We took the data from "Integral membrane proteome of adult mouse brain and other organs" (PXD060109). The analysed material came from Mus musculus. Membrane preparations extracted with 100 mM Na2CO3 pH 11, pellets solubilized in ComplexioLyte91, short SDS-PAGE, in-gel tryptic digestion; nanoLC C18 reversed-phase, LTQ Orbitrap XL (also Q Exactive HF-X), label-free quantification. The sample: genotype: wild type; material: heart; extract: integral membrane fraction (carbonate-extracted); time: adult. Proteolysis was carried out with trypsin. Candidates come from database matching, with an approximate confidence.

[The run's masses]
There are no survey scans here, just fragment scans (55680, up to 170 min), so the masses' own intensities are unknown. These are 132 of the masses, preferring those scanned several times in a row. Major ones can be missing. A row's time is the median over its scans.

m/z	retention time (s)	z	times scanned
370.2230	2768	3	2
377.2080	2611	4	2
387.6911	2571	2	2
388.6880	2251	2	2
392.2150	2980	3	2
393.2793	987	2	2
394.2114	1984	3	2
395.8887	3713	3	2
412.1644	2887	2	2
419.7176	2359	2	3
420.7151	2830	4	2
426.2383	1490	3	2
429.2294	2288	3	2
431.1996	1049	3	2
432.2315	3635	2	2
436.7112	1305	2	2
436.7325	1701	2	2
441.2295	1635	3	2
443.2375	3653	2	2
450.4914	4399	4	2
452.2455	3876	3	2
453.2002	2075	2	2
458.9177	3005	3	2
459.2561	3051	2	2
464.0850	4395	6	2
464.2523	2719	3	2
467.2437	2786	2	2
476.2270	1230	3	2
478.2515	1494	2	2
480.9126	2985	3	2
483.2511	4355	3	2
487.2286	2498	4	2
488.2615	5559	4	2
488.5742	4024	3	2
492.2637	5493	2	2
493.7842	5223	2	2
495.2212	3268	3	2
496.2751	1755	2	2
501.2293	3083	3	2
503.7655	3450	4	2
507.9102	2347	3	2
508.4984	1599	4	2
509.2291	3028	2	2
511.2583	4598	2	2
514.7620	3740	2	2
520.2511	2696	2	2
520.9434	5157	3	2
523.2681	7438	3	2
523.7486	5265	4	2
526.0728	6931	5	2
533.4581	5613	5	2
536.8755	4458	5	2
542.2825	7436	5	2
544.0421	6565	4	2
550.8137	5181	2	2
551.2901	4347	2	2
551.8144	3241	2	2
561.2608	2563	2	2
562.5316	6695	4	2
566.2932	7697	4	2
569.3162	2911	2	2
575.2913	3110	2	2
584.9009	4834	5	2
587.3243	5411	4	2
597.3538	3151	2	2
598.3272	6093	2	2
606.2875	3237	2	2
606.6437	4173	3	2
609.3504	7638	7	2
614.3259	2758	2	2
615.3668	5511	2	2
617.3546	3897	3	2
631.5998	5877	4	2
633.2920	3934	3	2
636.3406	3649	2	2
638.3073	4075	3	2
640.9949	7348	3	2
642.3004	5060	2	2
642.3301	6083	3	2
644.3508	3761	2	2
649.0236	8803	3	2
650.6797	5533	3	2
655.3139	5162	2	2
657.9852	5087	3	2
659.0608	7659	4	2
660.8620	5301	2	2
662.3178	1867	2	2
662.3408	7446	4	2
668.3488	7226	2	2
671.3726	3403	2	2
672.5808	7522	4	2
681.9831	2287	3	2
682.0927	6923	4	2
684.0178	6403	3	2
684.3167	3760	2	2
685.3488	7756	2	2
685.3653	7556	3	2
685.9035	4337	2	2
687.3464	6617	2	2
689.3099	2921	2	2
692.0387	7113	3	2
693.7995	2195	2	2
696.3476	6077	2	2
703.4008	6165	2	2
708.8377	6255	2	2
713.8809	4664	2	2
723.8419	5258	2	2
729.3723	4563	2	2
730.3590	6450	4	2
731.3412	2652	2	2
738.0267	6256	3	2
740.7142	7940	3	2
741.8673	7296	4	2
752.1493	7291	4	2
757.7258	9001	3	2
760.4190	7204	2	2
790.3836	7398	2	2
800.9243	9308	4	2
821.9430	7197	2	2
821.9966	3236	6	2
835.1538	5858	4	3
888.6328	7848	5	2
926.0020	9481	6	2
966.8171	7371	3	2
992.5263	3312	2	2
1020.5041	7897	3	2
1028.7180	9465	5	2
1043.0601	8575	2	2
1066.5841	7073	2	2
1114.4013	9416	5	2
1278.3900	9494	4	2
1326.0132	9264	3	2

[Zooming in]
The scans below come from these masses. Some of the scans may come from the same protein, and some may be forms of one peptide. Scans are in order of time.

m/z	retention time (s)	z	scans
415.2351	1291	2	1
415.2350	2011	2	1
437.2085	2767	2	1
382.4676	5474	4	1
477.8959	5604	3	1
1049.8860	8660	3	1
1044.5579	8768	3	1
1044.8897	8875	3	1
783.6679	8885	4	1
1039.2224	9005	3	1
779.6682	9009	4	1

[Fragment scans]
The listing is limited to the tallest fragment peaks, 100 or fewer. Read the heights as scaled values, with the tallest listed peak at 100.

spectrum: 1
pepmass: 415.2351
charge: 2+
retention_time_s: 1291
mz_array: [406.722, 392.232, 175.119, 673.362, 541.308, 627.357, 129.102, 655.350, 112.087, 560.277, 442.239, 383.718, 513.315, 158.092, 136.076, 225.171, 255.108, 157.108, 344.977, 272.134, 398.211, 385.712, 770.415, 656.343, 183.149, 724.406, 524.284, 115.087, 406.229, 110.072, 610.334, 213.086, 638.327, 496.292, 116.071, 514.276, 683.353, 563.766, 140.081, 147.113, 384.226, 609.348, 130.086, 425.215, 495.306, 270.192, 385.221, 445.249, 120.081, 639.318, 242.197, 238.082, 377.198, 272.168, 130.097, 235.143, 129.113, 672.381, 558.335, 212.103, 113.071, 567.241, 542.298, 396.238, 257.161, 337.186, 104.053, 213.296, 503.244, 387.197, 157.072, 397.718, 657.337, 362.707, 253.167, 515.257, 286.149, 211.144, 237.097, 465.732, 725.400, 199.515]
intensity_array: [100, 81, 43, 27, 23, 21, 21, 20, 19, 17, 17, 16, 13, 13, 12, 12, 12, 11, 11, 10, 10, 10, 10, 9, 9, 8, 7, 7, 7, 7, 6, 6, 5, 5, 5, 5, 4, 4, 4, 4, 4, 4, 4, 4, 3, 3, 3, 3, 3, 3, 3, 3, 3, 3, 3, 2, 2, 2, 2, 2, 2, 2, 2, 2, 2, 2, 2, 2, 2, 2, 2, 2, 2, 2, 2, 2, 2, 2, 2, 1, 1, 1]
Proposed peptide: RIS(fo)GVNR
Assignment confidence: probable
Protein: NADH dehydrogenase [ubiquinone] 1 alpha subcomplex subunit 1 (Ndufa1, O35683)
Peak annotations: 112.087 imm. R-NH3, 129.113 a1, 157.108 y1-H2O, 158.092 y1-NH3, 175.119 y1, 242.197 a2, 253.167 b2-NH3, 270.192 b2, 272.134 y2-NH3, 337.186 y6²⁺, 385.221 b3, 406.229 precursor-H2O²⁺, 406.722 precursor-NH3²⁺, 425.215 b4-NH3, 442.239 b4, 445.249 y4, 513.315 a5, 524.284 b5-NH3, 541.308 b5, 560.277 y5, 627.357 a6, 638.327 b6-NH3, 655.350 b6, 673.362 y6

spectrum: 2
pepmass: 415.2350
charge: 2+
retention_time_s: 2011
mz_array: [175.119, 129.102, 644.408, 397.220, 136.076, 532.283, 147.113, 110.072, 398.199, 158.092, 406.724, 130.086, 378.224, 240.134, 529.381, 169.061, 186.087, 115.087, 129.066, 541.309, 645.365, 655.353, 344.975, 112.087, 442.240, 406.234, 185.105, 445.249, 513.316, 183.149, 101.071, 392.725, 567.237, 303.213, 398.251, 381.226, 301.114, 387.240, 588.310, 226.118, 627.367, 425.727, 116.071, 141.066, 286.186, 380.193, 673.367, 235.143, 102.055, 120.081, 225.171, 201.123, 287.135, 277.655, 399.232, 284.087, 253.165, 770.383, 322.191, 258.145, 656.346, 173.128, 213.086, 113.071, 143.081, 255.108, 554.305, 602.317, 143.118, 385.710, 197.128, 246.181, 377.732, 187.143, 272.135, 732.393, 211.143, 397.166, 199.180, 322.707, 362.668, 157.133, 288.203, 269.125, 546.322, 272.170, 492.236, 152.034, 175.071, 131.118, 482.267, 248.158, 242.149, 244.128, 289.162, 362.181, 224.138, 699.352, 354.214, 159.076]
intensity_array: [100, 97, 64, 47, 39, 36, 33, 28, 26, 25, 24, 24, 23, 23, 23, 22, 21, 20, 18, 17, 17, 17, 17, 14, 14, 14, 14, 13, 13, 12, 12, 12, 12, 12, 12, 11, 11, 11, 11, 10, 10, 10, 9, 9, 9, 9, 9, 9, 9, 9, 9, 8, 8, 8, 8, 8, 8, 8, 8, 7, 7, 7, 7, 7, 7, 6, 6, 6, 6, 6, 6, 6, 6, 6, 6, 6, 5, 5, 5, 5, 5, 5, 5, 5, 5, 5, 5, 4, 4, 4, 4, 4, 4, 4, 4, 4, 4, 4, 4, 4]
Same precursor as scan 1, but 12 min later. A modification may sit on another residue here, which would move the fragments between the two sites. Recurring here: that scan's b4, b5, b6, y1 and y4.
Proposed peptide: (fo)-RISGVNR
Assignment confidence: probable
Protein: NADH dehydrogenase [ubiquinone] 1 alpha subcomplex subunit 1 (Ndufa1, O35683)
Peak annotations: 112.087 imm. R-NH3, 158.092 y1-NH3, 175.119 y1, 185.105 b1, 226.118 internal SGV-H2O, 240.134 internal ISG-H2O, 244.128 internal SGV, 258.145 internal ISG, 272.135 y2-NH3, 289.162 y2, 406.234 precursor-H2O²⁺, 406.724 precursor-NH3²⁺, 442.240 b4, 445.249 y4, 513.316 a5, 532.283 y5, 541.309 b5, 645.365 y6, 655.353 b6

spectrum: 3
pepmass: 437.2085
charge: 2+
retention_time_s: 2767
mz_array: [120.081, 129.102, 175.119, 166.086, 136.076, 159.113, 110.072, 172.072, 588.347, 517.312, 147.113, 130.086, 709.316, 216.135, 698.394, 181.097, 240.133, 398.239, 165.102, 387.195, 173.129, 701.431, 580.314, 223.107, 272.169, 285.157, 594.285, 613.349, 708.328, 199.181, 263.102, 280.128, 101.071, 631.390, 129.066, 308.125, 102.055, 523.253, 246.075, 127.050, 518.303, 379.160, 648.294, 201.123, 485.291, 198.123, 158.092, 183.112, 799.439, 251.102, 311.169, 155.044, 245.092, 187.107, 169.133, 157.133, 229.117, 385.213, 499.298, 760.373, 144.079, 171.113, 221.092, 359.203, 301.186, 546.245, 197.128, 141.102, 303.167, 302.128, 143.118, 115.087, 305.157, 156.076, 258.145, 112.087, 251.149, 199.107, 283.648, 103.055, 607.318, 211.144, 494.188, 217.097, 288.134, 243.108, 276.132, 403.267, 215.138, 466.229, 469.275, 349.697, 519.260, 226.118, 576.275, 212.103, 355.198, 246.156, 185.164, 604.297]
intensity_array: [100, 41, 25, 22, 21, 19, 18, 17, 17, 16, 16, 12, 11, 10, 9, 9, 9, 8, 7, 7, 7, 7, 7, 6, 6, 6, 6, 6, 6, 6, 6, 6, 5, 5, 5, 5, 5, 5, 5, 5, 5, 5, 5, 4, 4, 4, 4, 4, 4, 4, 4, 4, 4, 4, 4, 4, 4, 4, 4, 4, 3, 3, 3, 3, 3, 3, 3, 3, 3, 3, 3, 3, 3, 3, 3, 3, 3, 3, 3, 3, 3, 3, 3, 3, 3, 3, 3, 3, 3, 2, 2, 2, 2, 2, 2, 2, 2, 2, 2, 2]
Proposed peptide: no confident match

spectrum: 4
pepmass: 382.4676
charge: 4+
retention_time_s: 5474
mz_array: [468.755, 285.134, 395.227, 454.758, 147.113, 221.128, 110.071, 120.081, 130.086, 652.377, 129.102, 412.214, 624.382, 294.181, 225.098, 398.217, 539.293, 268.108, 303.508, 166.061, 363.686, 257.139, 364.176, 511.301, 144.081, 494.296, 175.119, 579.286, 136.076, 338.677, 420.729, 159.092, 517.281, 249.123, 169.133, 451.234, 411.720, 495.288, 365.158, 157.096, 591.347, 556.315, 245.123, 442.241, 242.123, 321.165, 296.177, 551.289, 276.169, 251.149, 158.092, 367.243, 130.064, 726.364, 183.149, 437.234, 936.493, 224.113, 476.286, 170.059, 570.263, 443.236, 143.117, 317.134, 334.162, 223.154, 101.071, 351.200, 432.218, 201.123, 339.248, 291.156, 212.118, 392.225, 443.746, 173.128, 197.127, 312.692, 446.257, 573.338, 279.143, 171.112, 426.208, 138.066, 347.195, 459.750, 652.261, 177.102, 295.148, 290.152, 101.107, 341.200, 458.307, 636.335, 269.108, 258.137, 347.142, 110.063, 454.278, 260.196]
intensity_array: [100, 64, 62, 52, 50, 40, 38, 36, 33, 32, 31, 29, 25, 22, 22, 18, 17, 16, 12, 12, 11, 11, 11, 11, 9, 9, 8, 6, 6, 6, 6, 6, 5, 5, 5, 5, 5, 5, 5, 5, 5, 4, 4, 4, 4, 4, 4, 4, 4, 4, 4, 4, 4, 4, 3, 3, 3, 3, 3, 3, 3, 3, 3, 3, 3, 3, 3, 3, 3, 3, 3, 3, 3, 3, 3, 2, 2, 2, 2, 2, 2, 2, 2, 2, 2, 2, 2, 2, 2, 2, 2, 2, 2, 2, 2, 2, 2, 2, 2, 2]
Proposed peptide: FHLGDRPIPVTFK
Assignment confidence: secure
Protein: TraB domain-containing protein (Trabd, Q99JY4)
Peak annotations: 101.107 imm. K, 110.071 imm. H, 120.081 imm. F, 129.102 y1-H2O, 130.086 y1-NH3, 143.117 internal LG-CO, 147.113 y1, 169.133 internal PV-CO, 171.112 internal LG, 173.128 internal VT-CO, 197.127 internal PV, 201.123 internal VT, 221.128 internal TF-CO, 223.154 internal HL-CO, 249.123 internal TF, 251.149 internal HL, 257.139 a2, 276.169 y2-H2O, 285.134 b2, 294.181 y2, 296.177 y5²⁺, 363.686 b6²⁺, 367.243 internal RPI, 395.227 y3, 398.217 b3, 412.214 b7²⁺, 426.208 internal GDRP, 437.234 b4-H2O, 442.241 internal LGDR, 459.750 b8-H2O²⁺, 468.755 b8²⁺, 476.286 y4-H2O, 494.296 y4, 517.281 b9²⁺, 556.315 y10-H2O²⁺, 570.263 b5, 573.338 y5-H2O, 591.347 y5, 726.364 b6, 936.493 b8

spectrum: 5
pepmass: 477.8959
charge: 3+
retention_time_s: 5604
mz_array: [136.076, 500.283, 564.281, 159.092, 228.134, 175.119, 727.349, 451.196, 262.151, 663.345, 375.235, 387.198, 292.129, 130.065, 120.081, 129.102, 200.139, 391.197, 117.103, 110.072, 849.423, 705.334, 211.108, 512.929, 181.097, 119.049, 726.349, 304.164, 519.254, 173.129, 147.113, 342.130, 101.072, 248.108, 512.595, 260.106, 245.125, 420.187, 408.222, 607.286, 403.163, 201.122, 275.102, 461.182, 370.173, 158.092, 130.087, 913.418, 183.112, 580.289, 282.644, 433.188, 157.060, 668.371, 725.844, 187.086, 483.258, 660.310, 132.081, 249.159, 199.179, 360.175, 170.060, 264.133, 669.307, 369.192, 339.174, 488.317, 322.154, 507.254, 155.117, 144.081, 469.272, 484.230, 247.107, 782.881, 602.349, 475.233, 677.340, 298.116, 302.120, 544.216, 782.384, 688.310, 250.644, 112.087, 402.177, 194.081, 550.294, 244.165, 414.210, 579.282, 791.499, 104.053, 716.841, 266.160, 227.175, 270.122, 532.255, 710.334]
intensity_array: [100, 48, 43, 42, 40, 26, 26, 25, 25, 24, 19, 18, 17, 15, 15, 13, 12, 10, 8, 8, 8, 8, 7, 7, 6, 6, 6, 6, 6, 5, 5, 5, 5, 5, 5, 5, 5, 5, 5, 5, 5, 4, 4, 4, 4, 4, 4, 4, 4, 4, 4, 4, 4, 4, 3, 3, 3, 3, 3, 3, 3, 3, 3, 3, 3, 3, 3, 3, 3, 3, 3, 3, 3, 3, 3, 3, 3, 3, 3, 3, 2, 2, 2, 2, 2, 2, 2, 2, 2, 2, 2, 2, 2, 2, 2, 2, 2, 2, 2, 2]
Proposed peptide: VQYQWYLM(ox)ER
Assignment confidence: secure
Protein: NADH dehydrogenase [ubiquinone] 1 alpha subcomplex subunit 1 (Ndufa1, O35683)
Peak annotations: 101.072 imm. Q, 104.053 imm. M, 112.087 imm. R-NH3, 136.076 imm. Y, 158.092 y1-NH3, 159.092 imm. W, 175.119 y1, 200.139 a2, 211.108 b2-NH3, 228.134 b2, 250.644 y4-CH4SO²⁺, 264.133 internal QY-CO, 282.644 y4²⁺, 292.129 internal QY, 304.164 y2, 387.198 y3-CH4SO, 391.197 b3, 420.187 internal QYQ, 433.188 y3-H2O, 451.196 y3, 500.283 y4-CH4SO, 519.254 b4, 564.281 y4, 663.345 y5-CH4SO, 677.340 a5, 688.310 b5-NH3, 705.334 b5, 727.349 y5, 849.423 y6-CH4SO, 913.418 y6

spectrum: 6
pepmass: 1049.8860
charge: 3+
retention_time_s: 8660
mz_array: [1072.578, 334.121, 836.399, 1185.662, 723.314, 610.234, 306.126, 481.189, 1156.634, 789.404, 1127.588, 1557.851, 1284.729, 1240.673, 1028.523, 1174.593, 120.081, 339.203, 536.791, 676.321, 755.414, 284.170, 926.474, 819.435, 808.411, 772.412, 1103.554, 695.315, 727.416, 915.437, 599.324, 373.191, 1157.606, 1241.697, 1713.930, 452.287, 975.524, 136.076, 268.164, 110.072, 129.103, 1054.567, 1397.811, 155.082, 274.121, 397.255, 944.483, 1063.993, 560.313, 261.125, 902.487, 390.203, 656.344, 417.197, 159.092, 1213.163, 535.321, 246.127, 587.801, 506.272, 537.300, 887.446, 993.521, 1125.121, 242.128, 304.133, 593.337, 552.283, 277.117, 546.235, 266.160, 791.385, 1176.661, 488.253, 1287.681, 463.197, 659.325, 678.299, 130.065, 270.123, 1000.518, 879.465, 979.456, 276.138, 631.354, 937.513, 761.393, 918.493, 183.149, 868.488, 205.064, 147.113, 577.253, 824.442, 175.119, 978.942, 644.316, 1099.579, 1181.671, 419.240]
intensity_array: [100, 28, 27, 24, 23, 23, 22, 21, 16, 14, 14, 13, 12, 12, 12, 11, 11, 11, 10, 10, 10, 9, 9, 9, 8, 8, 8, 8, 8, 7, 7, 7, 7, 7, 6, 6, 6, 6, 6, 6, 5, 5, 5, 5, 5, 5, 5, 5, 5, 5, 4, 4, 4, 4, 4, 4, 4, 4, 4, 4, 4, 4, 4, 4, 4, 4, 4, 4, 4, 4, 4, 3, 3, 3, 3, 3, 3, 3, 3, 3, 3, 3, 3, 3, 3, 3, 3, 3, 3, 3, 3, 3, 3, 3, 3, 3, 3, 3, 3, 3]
Proposed peptide: M(ox)WFEILPGLAIM(ox)GVC(cam)LVIPGVSTAYIHK
Assignment confidence: secure
Protein: NADH dehydrogenase [ubiquinone] 1 alpha subcomplex subunit 1 (Ndufa1, O35683)
Peak annotations: 110.072 imm. H, 120.081 imm. F, 129.103 y1-H2O, 136.076 imm. Y, 147.113 y1, 155.082 internal PG, 159.092 imm. W, 205.064 internal M(ox)G, 246.127 internal C(cam)L-CO, 261.125 internal IM(ox), 266.160 y2-H2O, 268.164 internal LPG, 270.123 b2-CH4SO, 274.121 internal C(cam)L, 277.117 internal FE, 284.170 y2, 304.133 internal M(ox)GV, 306.126 a2, 334.121 b2, 339.203 internal PGLA, 373.191 internal VC(cam)L, 390.203 internal FEI, 397.255 y3, 452.287 internal PGLAI, 463.197 internal WFE, 481.189 b3, 536.791 y10²⁺, 546.235 b4-CH4SO, 560.313 y4, 593.337 y11²⁺, 599.324 internal PGLAIM(ox), 610.234 b4, 631.354 y5, 723.314 b5, 819.435 y7, 836.399 b6, 915.437 b7-H2O, 918.493 y8, 926.474 b8-CH4SO, 975.524 y9, 1054.567 y10-H2O, 1072.578 y10, 1099.579 y21-NH3²⁺, 1103.554 b9, 1156.634 y22²⁺, 1174.593 b10, 1185.662 y11, 1213.163 y23²⁺, 1284.729 y12, 1287.681 b11, 1397.811 y13, 1557.851 y14, 1713.930 y16

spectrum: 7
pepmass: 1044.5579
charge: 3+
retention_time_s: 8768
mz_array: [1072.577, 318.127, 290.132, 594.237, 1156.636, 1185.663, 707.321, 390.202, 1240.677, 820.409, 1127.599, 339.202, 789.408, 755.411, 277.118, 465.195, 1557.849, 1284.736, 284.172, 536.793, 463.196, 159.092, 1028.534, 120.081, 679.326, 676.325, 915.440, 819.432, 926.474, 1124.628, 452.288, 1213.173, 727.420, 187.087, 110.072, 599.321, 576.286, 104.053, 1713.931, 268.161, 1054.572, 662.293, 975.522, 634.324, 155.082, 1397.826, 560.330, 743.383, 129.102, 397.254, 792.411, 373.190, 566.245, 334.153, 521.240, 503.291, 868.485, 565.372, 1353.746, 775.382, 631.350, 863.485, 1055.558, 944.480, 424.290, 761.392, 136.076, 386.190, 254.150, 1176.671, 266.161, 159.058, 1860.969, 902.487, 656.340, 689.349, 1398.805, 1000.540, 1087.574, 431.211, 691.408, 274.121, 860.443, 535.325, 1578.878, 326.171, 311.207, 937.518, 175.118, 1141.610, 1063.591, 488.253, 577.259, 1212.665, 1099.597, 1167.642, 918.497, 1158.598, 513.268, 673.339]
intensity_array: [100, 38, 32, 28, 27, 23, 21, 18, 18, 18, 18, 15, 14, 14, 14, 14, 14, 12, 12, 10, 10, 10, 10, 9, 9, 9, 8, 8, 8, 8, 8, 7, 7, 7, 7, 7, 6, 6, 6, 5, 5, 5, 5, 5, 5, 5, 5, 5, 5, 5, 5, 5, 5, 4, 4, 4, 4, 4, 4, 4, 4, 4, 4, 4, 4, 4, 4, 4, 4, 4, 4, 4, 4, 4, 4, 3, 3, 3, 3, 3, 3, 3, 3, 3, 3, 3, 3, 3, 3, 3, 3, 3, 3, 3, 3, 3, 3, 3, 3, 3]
Against scan 6, the neutral mass is about 15.98 Da lighter. Recurring here: that scan's y10²⁺, y11, y12, y13, y14, y16, y22²⁺ and y23²⁺. Moved by the same mass: scan 6's b3 to 465.195, b4 to 594.237, b5 to 707.321, b6 to 820.409, b9 to 1087.574.
Proposed peptide: MWFEILPGLAIM(ox)GVC(cam)LVIPGVSTAYIHK
Assignment confidence: secure
Protein: NADH dehydrogenase [ubiquinone] 1 alpha subcomplex subunit 1 (Ndufa1, O35683)
Peak annotations: 104.053 imm. M, 110.072 imm. H, 120.081 imm. F, 129.102 y1-H2O, 136.076 imm. Y, 155.082 internal PG, 159.092 imm. W, 254.150 internal PGV, 266.161 y2-H2O, 274.121 internal C(cam)L, 277.118 internal FE, 284.172 y2, 290.132 a2, 318.127 b2, 334.153 internal WF, 339.202 internal PGLA, 373.190 internal VC(cam)L, 390.202 internal FEI, 397.254 y3, 452.288 internal PGLAI, 463.196 internal WFE, 465.195 b3, 513.268 internal PGVSTA, 536.793 y10²⁺, 566.245 a4, 594.237 b4, 599.321 internal PGLAIM(ox), 631.350 y5, 679.326 a5, 707.321 b5, 792.411 a6, 819.432 y7, 820.409 b6, 918.497 y8, 975.522 y9, 1054.572 y10-H2O, 1055.558 y10-NH3, 1072.577 y10, 1087.574 b9, 1099.597 y21-NH3²⁺, 1124.628 y22-CH4SO²⁺, 1156.636 y22²⁺, 1158.598 b10, 1167.642 y11-H2O, 1185.663 y11, 1213.173 y23²⁺, 1284.736 y12, 1397.826 y13, 1557.849 y14, 1713.931 y16, 1860.969 y17

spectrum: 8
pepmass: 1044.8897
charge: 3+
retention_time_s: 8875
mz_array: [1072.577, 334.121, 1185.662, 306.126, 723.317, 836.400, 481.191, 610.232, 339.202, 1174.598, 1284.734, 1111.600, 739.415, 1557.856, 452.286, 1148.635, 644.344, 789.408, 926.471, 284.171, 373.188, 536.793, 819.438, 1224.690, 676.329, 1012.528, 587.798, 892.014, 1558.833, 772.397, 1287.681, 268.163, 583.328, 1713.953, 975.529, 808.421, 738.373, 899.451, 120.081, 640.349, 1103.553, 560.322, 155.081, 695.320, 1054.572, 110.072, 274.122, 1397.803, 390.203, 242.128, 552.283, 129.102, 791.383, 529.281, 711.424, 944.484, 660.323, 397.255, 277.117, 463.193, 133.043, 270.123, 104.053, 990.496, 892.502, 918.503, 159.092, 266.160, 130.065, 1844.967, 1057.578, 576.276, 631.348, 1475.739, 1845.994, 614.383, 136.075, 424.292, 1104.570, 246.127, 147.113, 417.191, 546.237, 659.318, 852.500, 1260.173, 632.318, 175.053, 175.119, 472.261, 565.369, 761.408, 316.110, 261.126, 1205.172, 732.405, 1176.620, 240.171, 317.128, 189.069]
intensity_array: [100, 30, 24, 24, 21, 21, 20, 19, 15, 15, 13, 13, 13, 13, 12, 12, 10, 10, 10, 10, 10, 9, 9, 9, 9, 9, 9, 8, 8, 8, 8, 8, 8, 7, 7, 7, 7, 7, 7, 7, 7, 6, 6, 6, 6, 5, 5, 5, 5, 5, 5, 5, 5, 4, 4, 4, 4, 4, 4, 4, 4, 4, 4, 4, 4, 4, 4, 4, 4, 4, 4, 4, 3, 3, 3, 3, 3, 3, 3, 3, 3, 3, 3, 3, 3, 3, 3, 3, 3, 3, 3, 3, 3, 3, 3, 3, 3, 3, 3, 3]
Proposed peptide: M(ox)WFEILPGLAIMGVC(cam)LVIPGVSTAYIHK at M+1
Assignment confidence: probable
Other contenders: MW(ox)FEILPGLAIMGVC(cam)LVIPGVSTAYIHK at M+1 - outside chance
Protein: NADH dehydrogenase [ubiquinone] 1 alpha subcomplex subunit 1 (Ndufa1, O35683)
Peak annotations, taking the likeliest candidate: 104.053 imm. M, 110.072 imm. H, 120.081 imm. F, 129.102 y1-H2O, 133.043 imm. C(cam), 136.075 imm. Y, 147.113 y1, 155.081 internal PG, 159.092 imm. W, 189.069 internal MG, 246.127 internal C(cam)L-CO, 266.160 y2-H2O, 270.123 b2-CH4SO, 274.122 internal C(cam)L, 277.117 internal FE, 284.171 y2, 306.126 a2, 316.110 b2-H2O, 317.128 internal GVC(cam), 334.121 b2, 339.202 internal PGLA, 373.188 internal VC(cam)L, 390.203 internal FEI, 397.255 y3, 417.191 b3-CH4SO, 452.286 internal PGLAI, 472.261 internal VC(cam)LV, 481.191 b3, 536.793 y10²⁺, 546.237 b4-CH4SO, 560.322 y4, 583.328 internal PGLAIM, 610.232 b4, 631.348 y5, 659.318 b5-CH4SO, 660.323 b5-CH4SO isotope, 695.320 a5, 723.317 b5, 732.405 y6, 772.397 b6-CH4SO, 819.438 y7, 836.400 b6, 918.503 y8, 926.471 b8-CH4SO, 975.529 y9, 1054.572 y10-H2O, 1072.577 y10, 1103.553 b9, 1148.635 y22²⁺, 1174.598 b10, 1185.662 y11, 1205.172 y23²⁺, 1284.734 y12, 1287.681 b11, 1397.803 y13, 1475.739 b13, 1557.856 y14, 1713.953 y16, 1844.967 y17

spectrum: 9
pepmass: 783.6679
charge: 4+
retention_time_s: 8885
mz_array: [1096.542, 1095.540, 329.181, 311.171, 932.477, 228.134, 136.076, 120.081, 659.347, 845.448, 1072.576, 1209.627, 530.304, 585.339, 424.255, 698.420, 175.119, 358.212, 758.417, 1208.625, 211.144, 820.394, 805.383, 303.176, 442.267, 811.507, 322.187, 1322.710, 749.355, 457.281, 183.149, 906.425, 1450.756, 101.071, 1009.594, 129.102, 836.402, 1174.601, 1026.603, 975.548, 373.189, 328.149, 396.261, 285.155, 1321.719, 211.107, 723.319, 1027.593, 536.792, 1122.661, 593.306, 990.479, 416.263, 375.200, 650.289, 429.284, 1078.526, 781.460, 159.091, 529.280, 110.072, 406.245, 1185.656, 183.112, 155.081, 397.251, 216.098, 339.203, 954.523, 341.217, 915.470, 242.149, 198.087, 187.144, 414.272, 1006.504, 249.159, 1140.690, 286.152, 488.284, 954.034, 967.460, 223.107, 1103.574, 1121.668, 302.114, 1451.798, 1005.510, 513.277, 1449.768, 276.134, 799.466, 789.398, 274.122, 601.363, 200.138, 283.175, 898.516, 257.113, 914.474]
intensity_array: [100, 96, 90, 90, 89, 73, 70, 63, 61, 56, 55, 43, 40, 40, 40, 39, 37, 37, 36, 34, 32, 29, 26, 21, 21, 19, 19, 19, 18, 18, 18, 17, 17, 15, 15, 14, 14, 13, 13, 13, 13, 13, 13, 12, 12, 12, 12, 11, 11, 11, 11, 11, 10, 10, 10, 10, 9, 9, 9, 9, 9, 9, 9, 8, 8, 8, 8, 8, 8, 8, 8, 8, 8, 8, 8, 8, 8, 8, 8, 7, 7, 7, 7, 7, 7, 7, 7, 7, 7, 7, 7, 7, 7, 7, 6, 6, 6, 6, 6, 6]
The same neutral mass as scan 7, at another charge, but 2 min later. A modification may sit on another residue here, which would move the fragments between the two sites. Recurring here: scan 7's y3, y10, y10²⁺ and y11.
Proposed peptide: M(ox)WFEILPGLAIMGVC(cam)LVIPGVSTAYIHK
Assignment confidence: uncertain
Other contenders: NITVSEDAQTIRIC(cam)VQRLFGFHGDLIK at M+1 - outside chance
Protein: NADH dehydrogenase [ubiquinone] 1 alpha subcomplex subunit 1 (Ndufa1, O35683), if the peptide is right
Peak annotations, taking the likeliest candidate: 110.072 imm. H, 120.081 imm. F, 129.102 y1-H2O, 136.076 imm. Y, 159.091 imm. W, 397.251 y3, 536.792 y10²⁺, 723.319 b5, 836.402 b6, 914.474 y17-NH3²⁺, 990.479 b8, 1072.576 y10, 1103.574 b9, 1174.601 b10, 1185.656 y11
Probably mixed in: LNTIPLFVQLLYSSVENIQR [z=3] - 175.119 y1, 228.134 b2, 303.176 y2, 329.181 b3, 416.263 y3, 442.267 b4, 530.304 y4, 659.347 y5, 758.417 y6, 845.448 y7, 932.477 y8, 1026.603 b9, 1095.540 y9, 1208.625 y10, 1321.719 y11, 1449.768 y12

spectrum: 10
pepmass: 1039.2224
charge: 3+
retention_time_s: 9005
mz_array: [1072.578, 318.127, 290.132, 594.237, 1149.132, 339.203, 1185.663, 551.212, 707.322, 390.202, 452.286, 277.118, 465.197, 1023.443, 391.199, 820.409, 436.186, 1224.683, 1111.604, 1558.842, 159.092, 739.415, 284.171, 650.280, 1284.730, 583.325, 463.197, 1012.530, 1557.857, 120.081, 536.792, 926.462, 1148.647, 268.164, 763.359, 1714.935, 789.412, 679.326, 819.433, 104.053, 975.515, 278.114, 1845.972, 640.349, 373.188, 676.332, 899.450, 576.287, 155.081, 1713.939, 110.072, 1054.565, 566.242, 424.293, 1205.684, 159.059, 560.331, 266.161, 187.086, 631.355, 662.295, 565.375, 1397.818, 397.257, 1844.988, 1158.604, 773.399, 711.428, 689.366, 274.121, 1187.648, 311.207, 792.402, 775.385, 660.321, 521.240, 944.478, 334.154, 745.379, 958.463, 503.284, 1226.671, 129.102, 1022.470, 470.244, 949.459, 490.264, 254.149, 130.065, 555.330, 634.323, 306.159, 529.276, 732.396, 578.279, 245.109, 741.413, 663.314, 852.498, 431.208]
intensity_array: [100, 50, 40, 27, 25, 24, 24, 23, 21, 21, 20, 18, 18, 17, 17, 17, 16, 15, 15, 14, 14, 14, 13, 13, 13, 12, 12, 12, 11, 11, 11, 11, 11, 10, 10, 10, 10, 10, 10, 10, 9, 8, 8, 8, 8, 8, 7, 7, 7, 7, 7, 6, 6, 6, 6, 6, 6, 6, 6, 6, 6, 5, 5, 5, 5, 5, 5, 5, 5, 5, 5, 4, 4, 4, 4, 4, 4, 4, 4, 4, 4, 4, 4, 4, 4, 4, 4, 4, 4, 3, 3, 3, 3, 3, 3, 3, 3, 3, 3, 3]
Against scan 7, this peptide measures about 16.01 Da lighter. The peaks in common include that scan's y9, y10, y10²⁺, y11, y12, y13, y14 and y16. Moved by the same mass, divided by the ion's charge: that scan's y17 to 1844.988, y22²⁺ to 1148.647.
Proposed peptide: MWFEILPGLAIMGVC(cam)LVIPGVSTAYIHK
Assignment confidence: secure
Protein: NADH dehydrogenase [ubiquinone] 1 alpha subcomplex subunit 1 (Ndufa1, O35683)
Peak annotations: 104.053 imm. M, 110.072 imm. H, 120.081 imm. F, 129.102 y1-H2O, 155.081 internal PG, 159.092 imm. W, 254.149 internal PGV, 266.161 y2-H2O, 268.164 internal LPG, 274.121 internal C(cam)L, 277.118 internal FE, 284.171 y2, 290.132 a2, 306.159 internal WF-CO, 318.127 b2, 334.154 internal WF, 339.203 internal PGLA, 373.188 internal VC(cam)L, 390.202 internal FEI, 397.257 y3, 452.286 internal PGLAI, 463.197 internal WFE, 465.197 b3, 503.284 internal FEIL, 536.792 y10²⁺, 566.242 a4, 583.325 internal PGLAIM, 594.237 b4, 631.355 y5, 679.326 a5, 707.322 b5, 732.396 y6, 819.433 y7, 820.409 b6, 899.450 b7-H2O, 975.515 y9, 1054.565 y10-H2O, 1072.578 y10, 1148.647 y22²⁺, 1158.604 b10, 1185.663 y11, 1284.730 y12, 1397.818 y13, 1557.857 y14, 1713.939 y16, 1714.935 y16 isotope, 1844.988 y17

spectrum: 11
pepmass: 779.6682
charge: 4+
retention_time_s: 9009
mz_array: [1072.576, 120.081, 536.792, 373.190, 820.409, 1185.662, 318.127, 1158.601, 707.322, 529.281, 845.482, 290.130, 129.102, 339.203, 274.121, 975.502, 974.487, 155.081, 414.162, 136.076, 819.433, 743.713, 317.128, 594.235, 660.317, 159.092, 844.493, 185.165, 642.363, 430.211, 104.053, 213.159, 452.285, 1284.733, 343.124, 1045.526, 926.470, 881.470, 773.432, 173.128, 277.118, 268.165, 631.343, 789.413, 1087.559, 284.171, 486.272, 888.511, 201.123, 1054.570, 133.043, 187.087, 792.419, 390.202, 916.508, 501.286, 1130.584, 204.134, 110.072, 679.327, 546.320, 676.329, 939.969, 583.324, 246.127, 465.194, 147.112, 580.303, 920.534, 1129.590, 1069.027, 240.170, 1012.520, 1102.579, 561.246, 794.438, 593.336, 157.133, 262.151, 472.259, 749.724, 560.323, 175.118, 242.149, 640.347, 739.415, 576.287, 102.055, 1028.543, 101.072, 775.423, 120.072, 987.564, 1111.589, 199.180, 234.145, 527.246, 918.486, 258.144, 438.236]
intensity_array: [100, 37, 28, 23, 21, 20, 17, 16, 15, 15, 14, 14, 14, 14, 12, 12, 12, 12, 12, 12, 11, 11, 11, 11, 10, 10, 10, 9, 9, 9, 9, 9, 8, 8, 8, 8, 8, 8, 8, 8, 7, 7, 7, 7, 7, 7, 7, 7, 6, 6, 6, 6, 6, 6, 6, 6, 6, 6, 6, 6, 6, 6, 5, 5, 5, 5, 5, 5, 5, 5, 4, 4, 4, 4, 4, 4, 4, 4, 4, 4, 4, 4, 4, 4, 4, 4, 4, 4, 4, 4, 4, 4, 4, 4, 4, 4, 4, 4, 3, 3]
The same neutral mass as scan 10, at another charge and at about the same time. The peaks in common include scan 10's b6, b10, y2, y7, y10, y10²⁺, y11 and y12.
Proposed peptide: MWFEILPGLAIMGVC(cam)LVIPGVSTAYIHK
Assignment confidence: secure
Protein: NADH dehydrogenase [ubiquinone] 1 alpha subcomplex subunit 1 (Ndufa1, O35683)
Peak annotations: 102.055 imm. E, 104.053 imm. M, 110.072 imm. H, 120.081 imm. F, 129.102 y1-H2O, 133.043 imm. C(cam), 136.076 imm. Y, 147.112 y1, 155.081 internal PG, 159.092 imm. W, 185.165 internal LV-CO, 213.159 internal LV, 242.149 internal GLA, 246.127 internal C(cam)L-CO, 268.165 internal LPG, 274.121 internal C(cam)L, 277.118 internal FE, 284.171 y2, 290.130 a2, 317.128 internal GVC(cam), 318.127 b2, 339.203 internal PGLA, 373.190 internal VC(cam)L, 390.202 internal FEI, 430.211 internal GVC(cam)L, 452.285 internal PGLAI, 465.194 b3, 472.259 internal VC(cam)LV, 486.272 internal C(cam)LVI, 536.792 y10²⁺, 560.323 y4, 583.324 internal PGLAIM, 593.336 y11²⁺, 594.235 b4, 679.327 a5, 707.322 b5, 819.433 y7, 820.409 b6, 974.487 b8, 1054.570 y10-H2O, 1072.576 y10, 1087.559 b9, 1158.601 b10, 1185.662 y11, 1284.733 y12

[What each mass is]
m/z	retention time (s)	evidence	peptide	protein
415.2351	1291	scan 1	RIS(fo)GVNR	Ndufa1
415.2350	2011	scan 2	(fo)-RISGVNR	Ndufa1
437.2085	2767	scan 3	not assigned	-
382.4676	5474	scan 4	FHLGDRPIPVTFK	Trabd
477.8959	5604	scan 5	VQYQWYLM(ox)ER	Ndufa1
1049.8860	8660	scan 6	M(ox)WFEILPGLAIM(ox)GVC(cam)LVIPGVSTAYIHK	Ndufa1
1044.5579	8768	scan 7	MWFEILPGLAIM(ox)GVC(cam)LVIPGVSTAYIHK	Ndufa1
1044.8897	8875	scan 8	M(ox)WFEILPGLAIMGVC(cam)LVIPGVSTAYIHK at M+1 (site uncertain)	Ndufa1
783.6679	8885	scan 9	M(ox)WFEILPGLAIMGVC(cam)LVIPGVSTAYIHK (uncertain)	Ndufa1, if the peptide is right
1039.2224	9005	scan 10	MWFEILPGLAIMGVC(cam)LVIPGVSTAYIHK	Ndufa1
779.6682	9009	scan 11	MWFEILPGLAIMGVC(cam)LVIPGVSTAYIHK	Ndufa1

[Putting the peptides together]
- Scans 1, 2, 5, 6, 7, 8, 10 and 11: 3 peptides of NADH dehydrogenase [ubiquinone] 1 alpha subcomplex subunit 1 (Ndufa1, O35683). These scans cover residues 1-28, 41-50 and 53-59 of its 70 residues. Scan 9 may belong here too.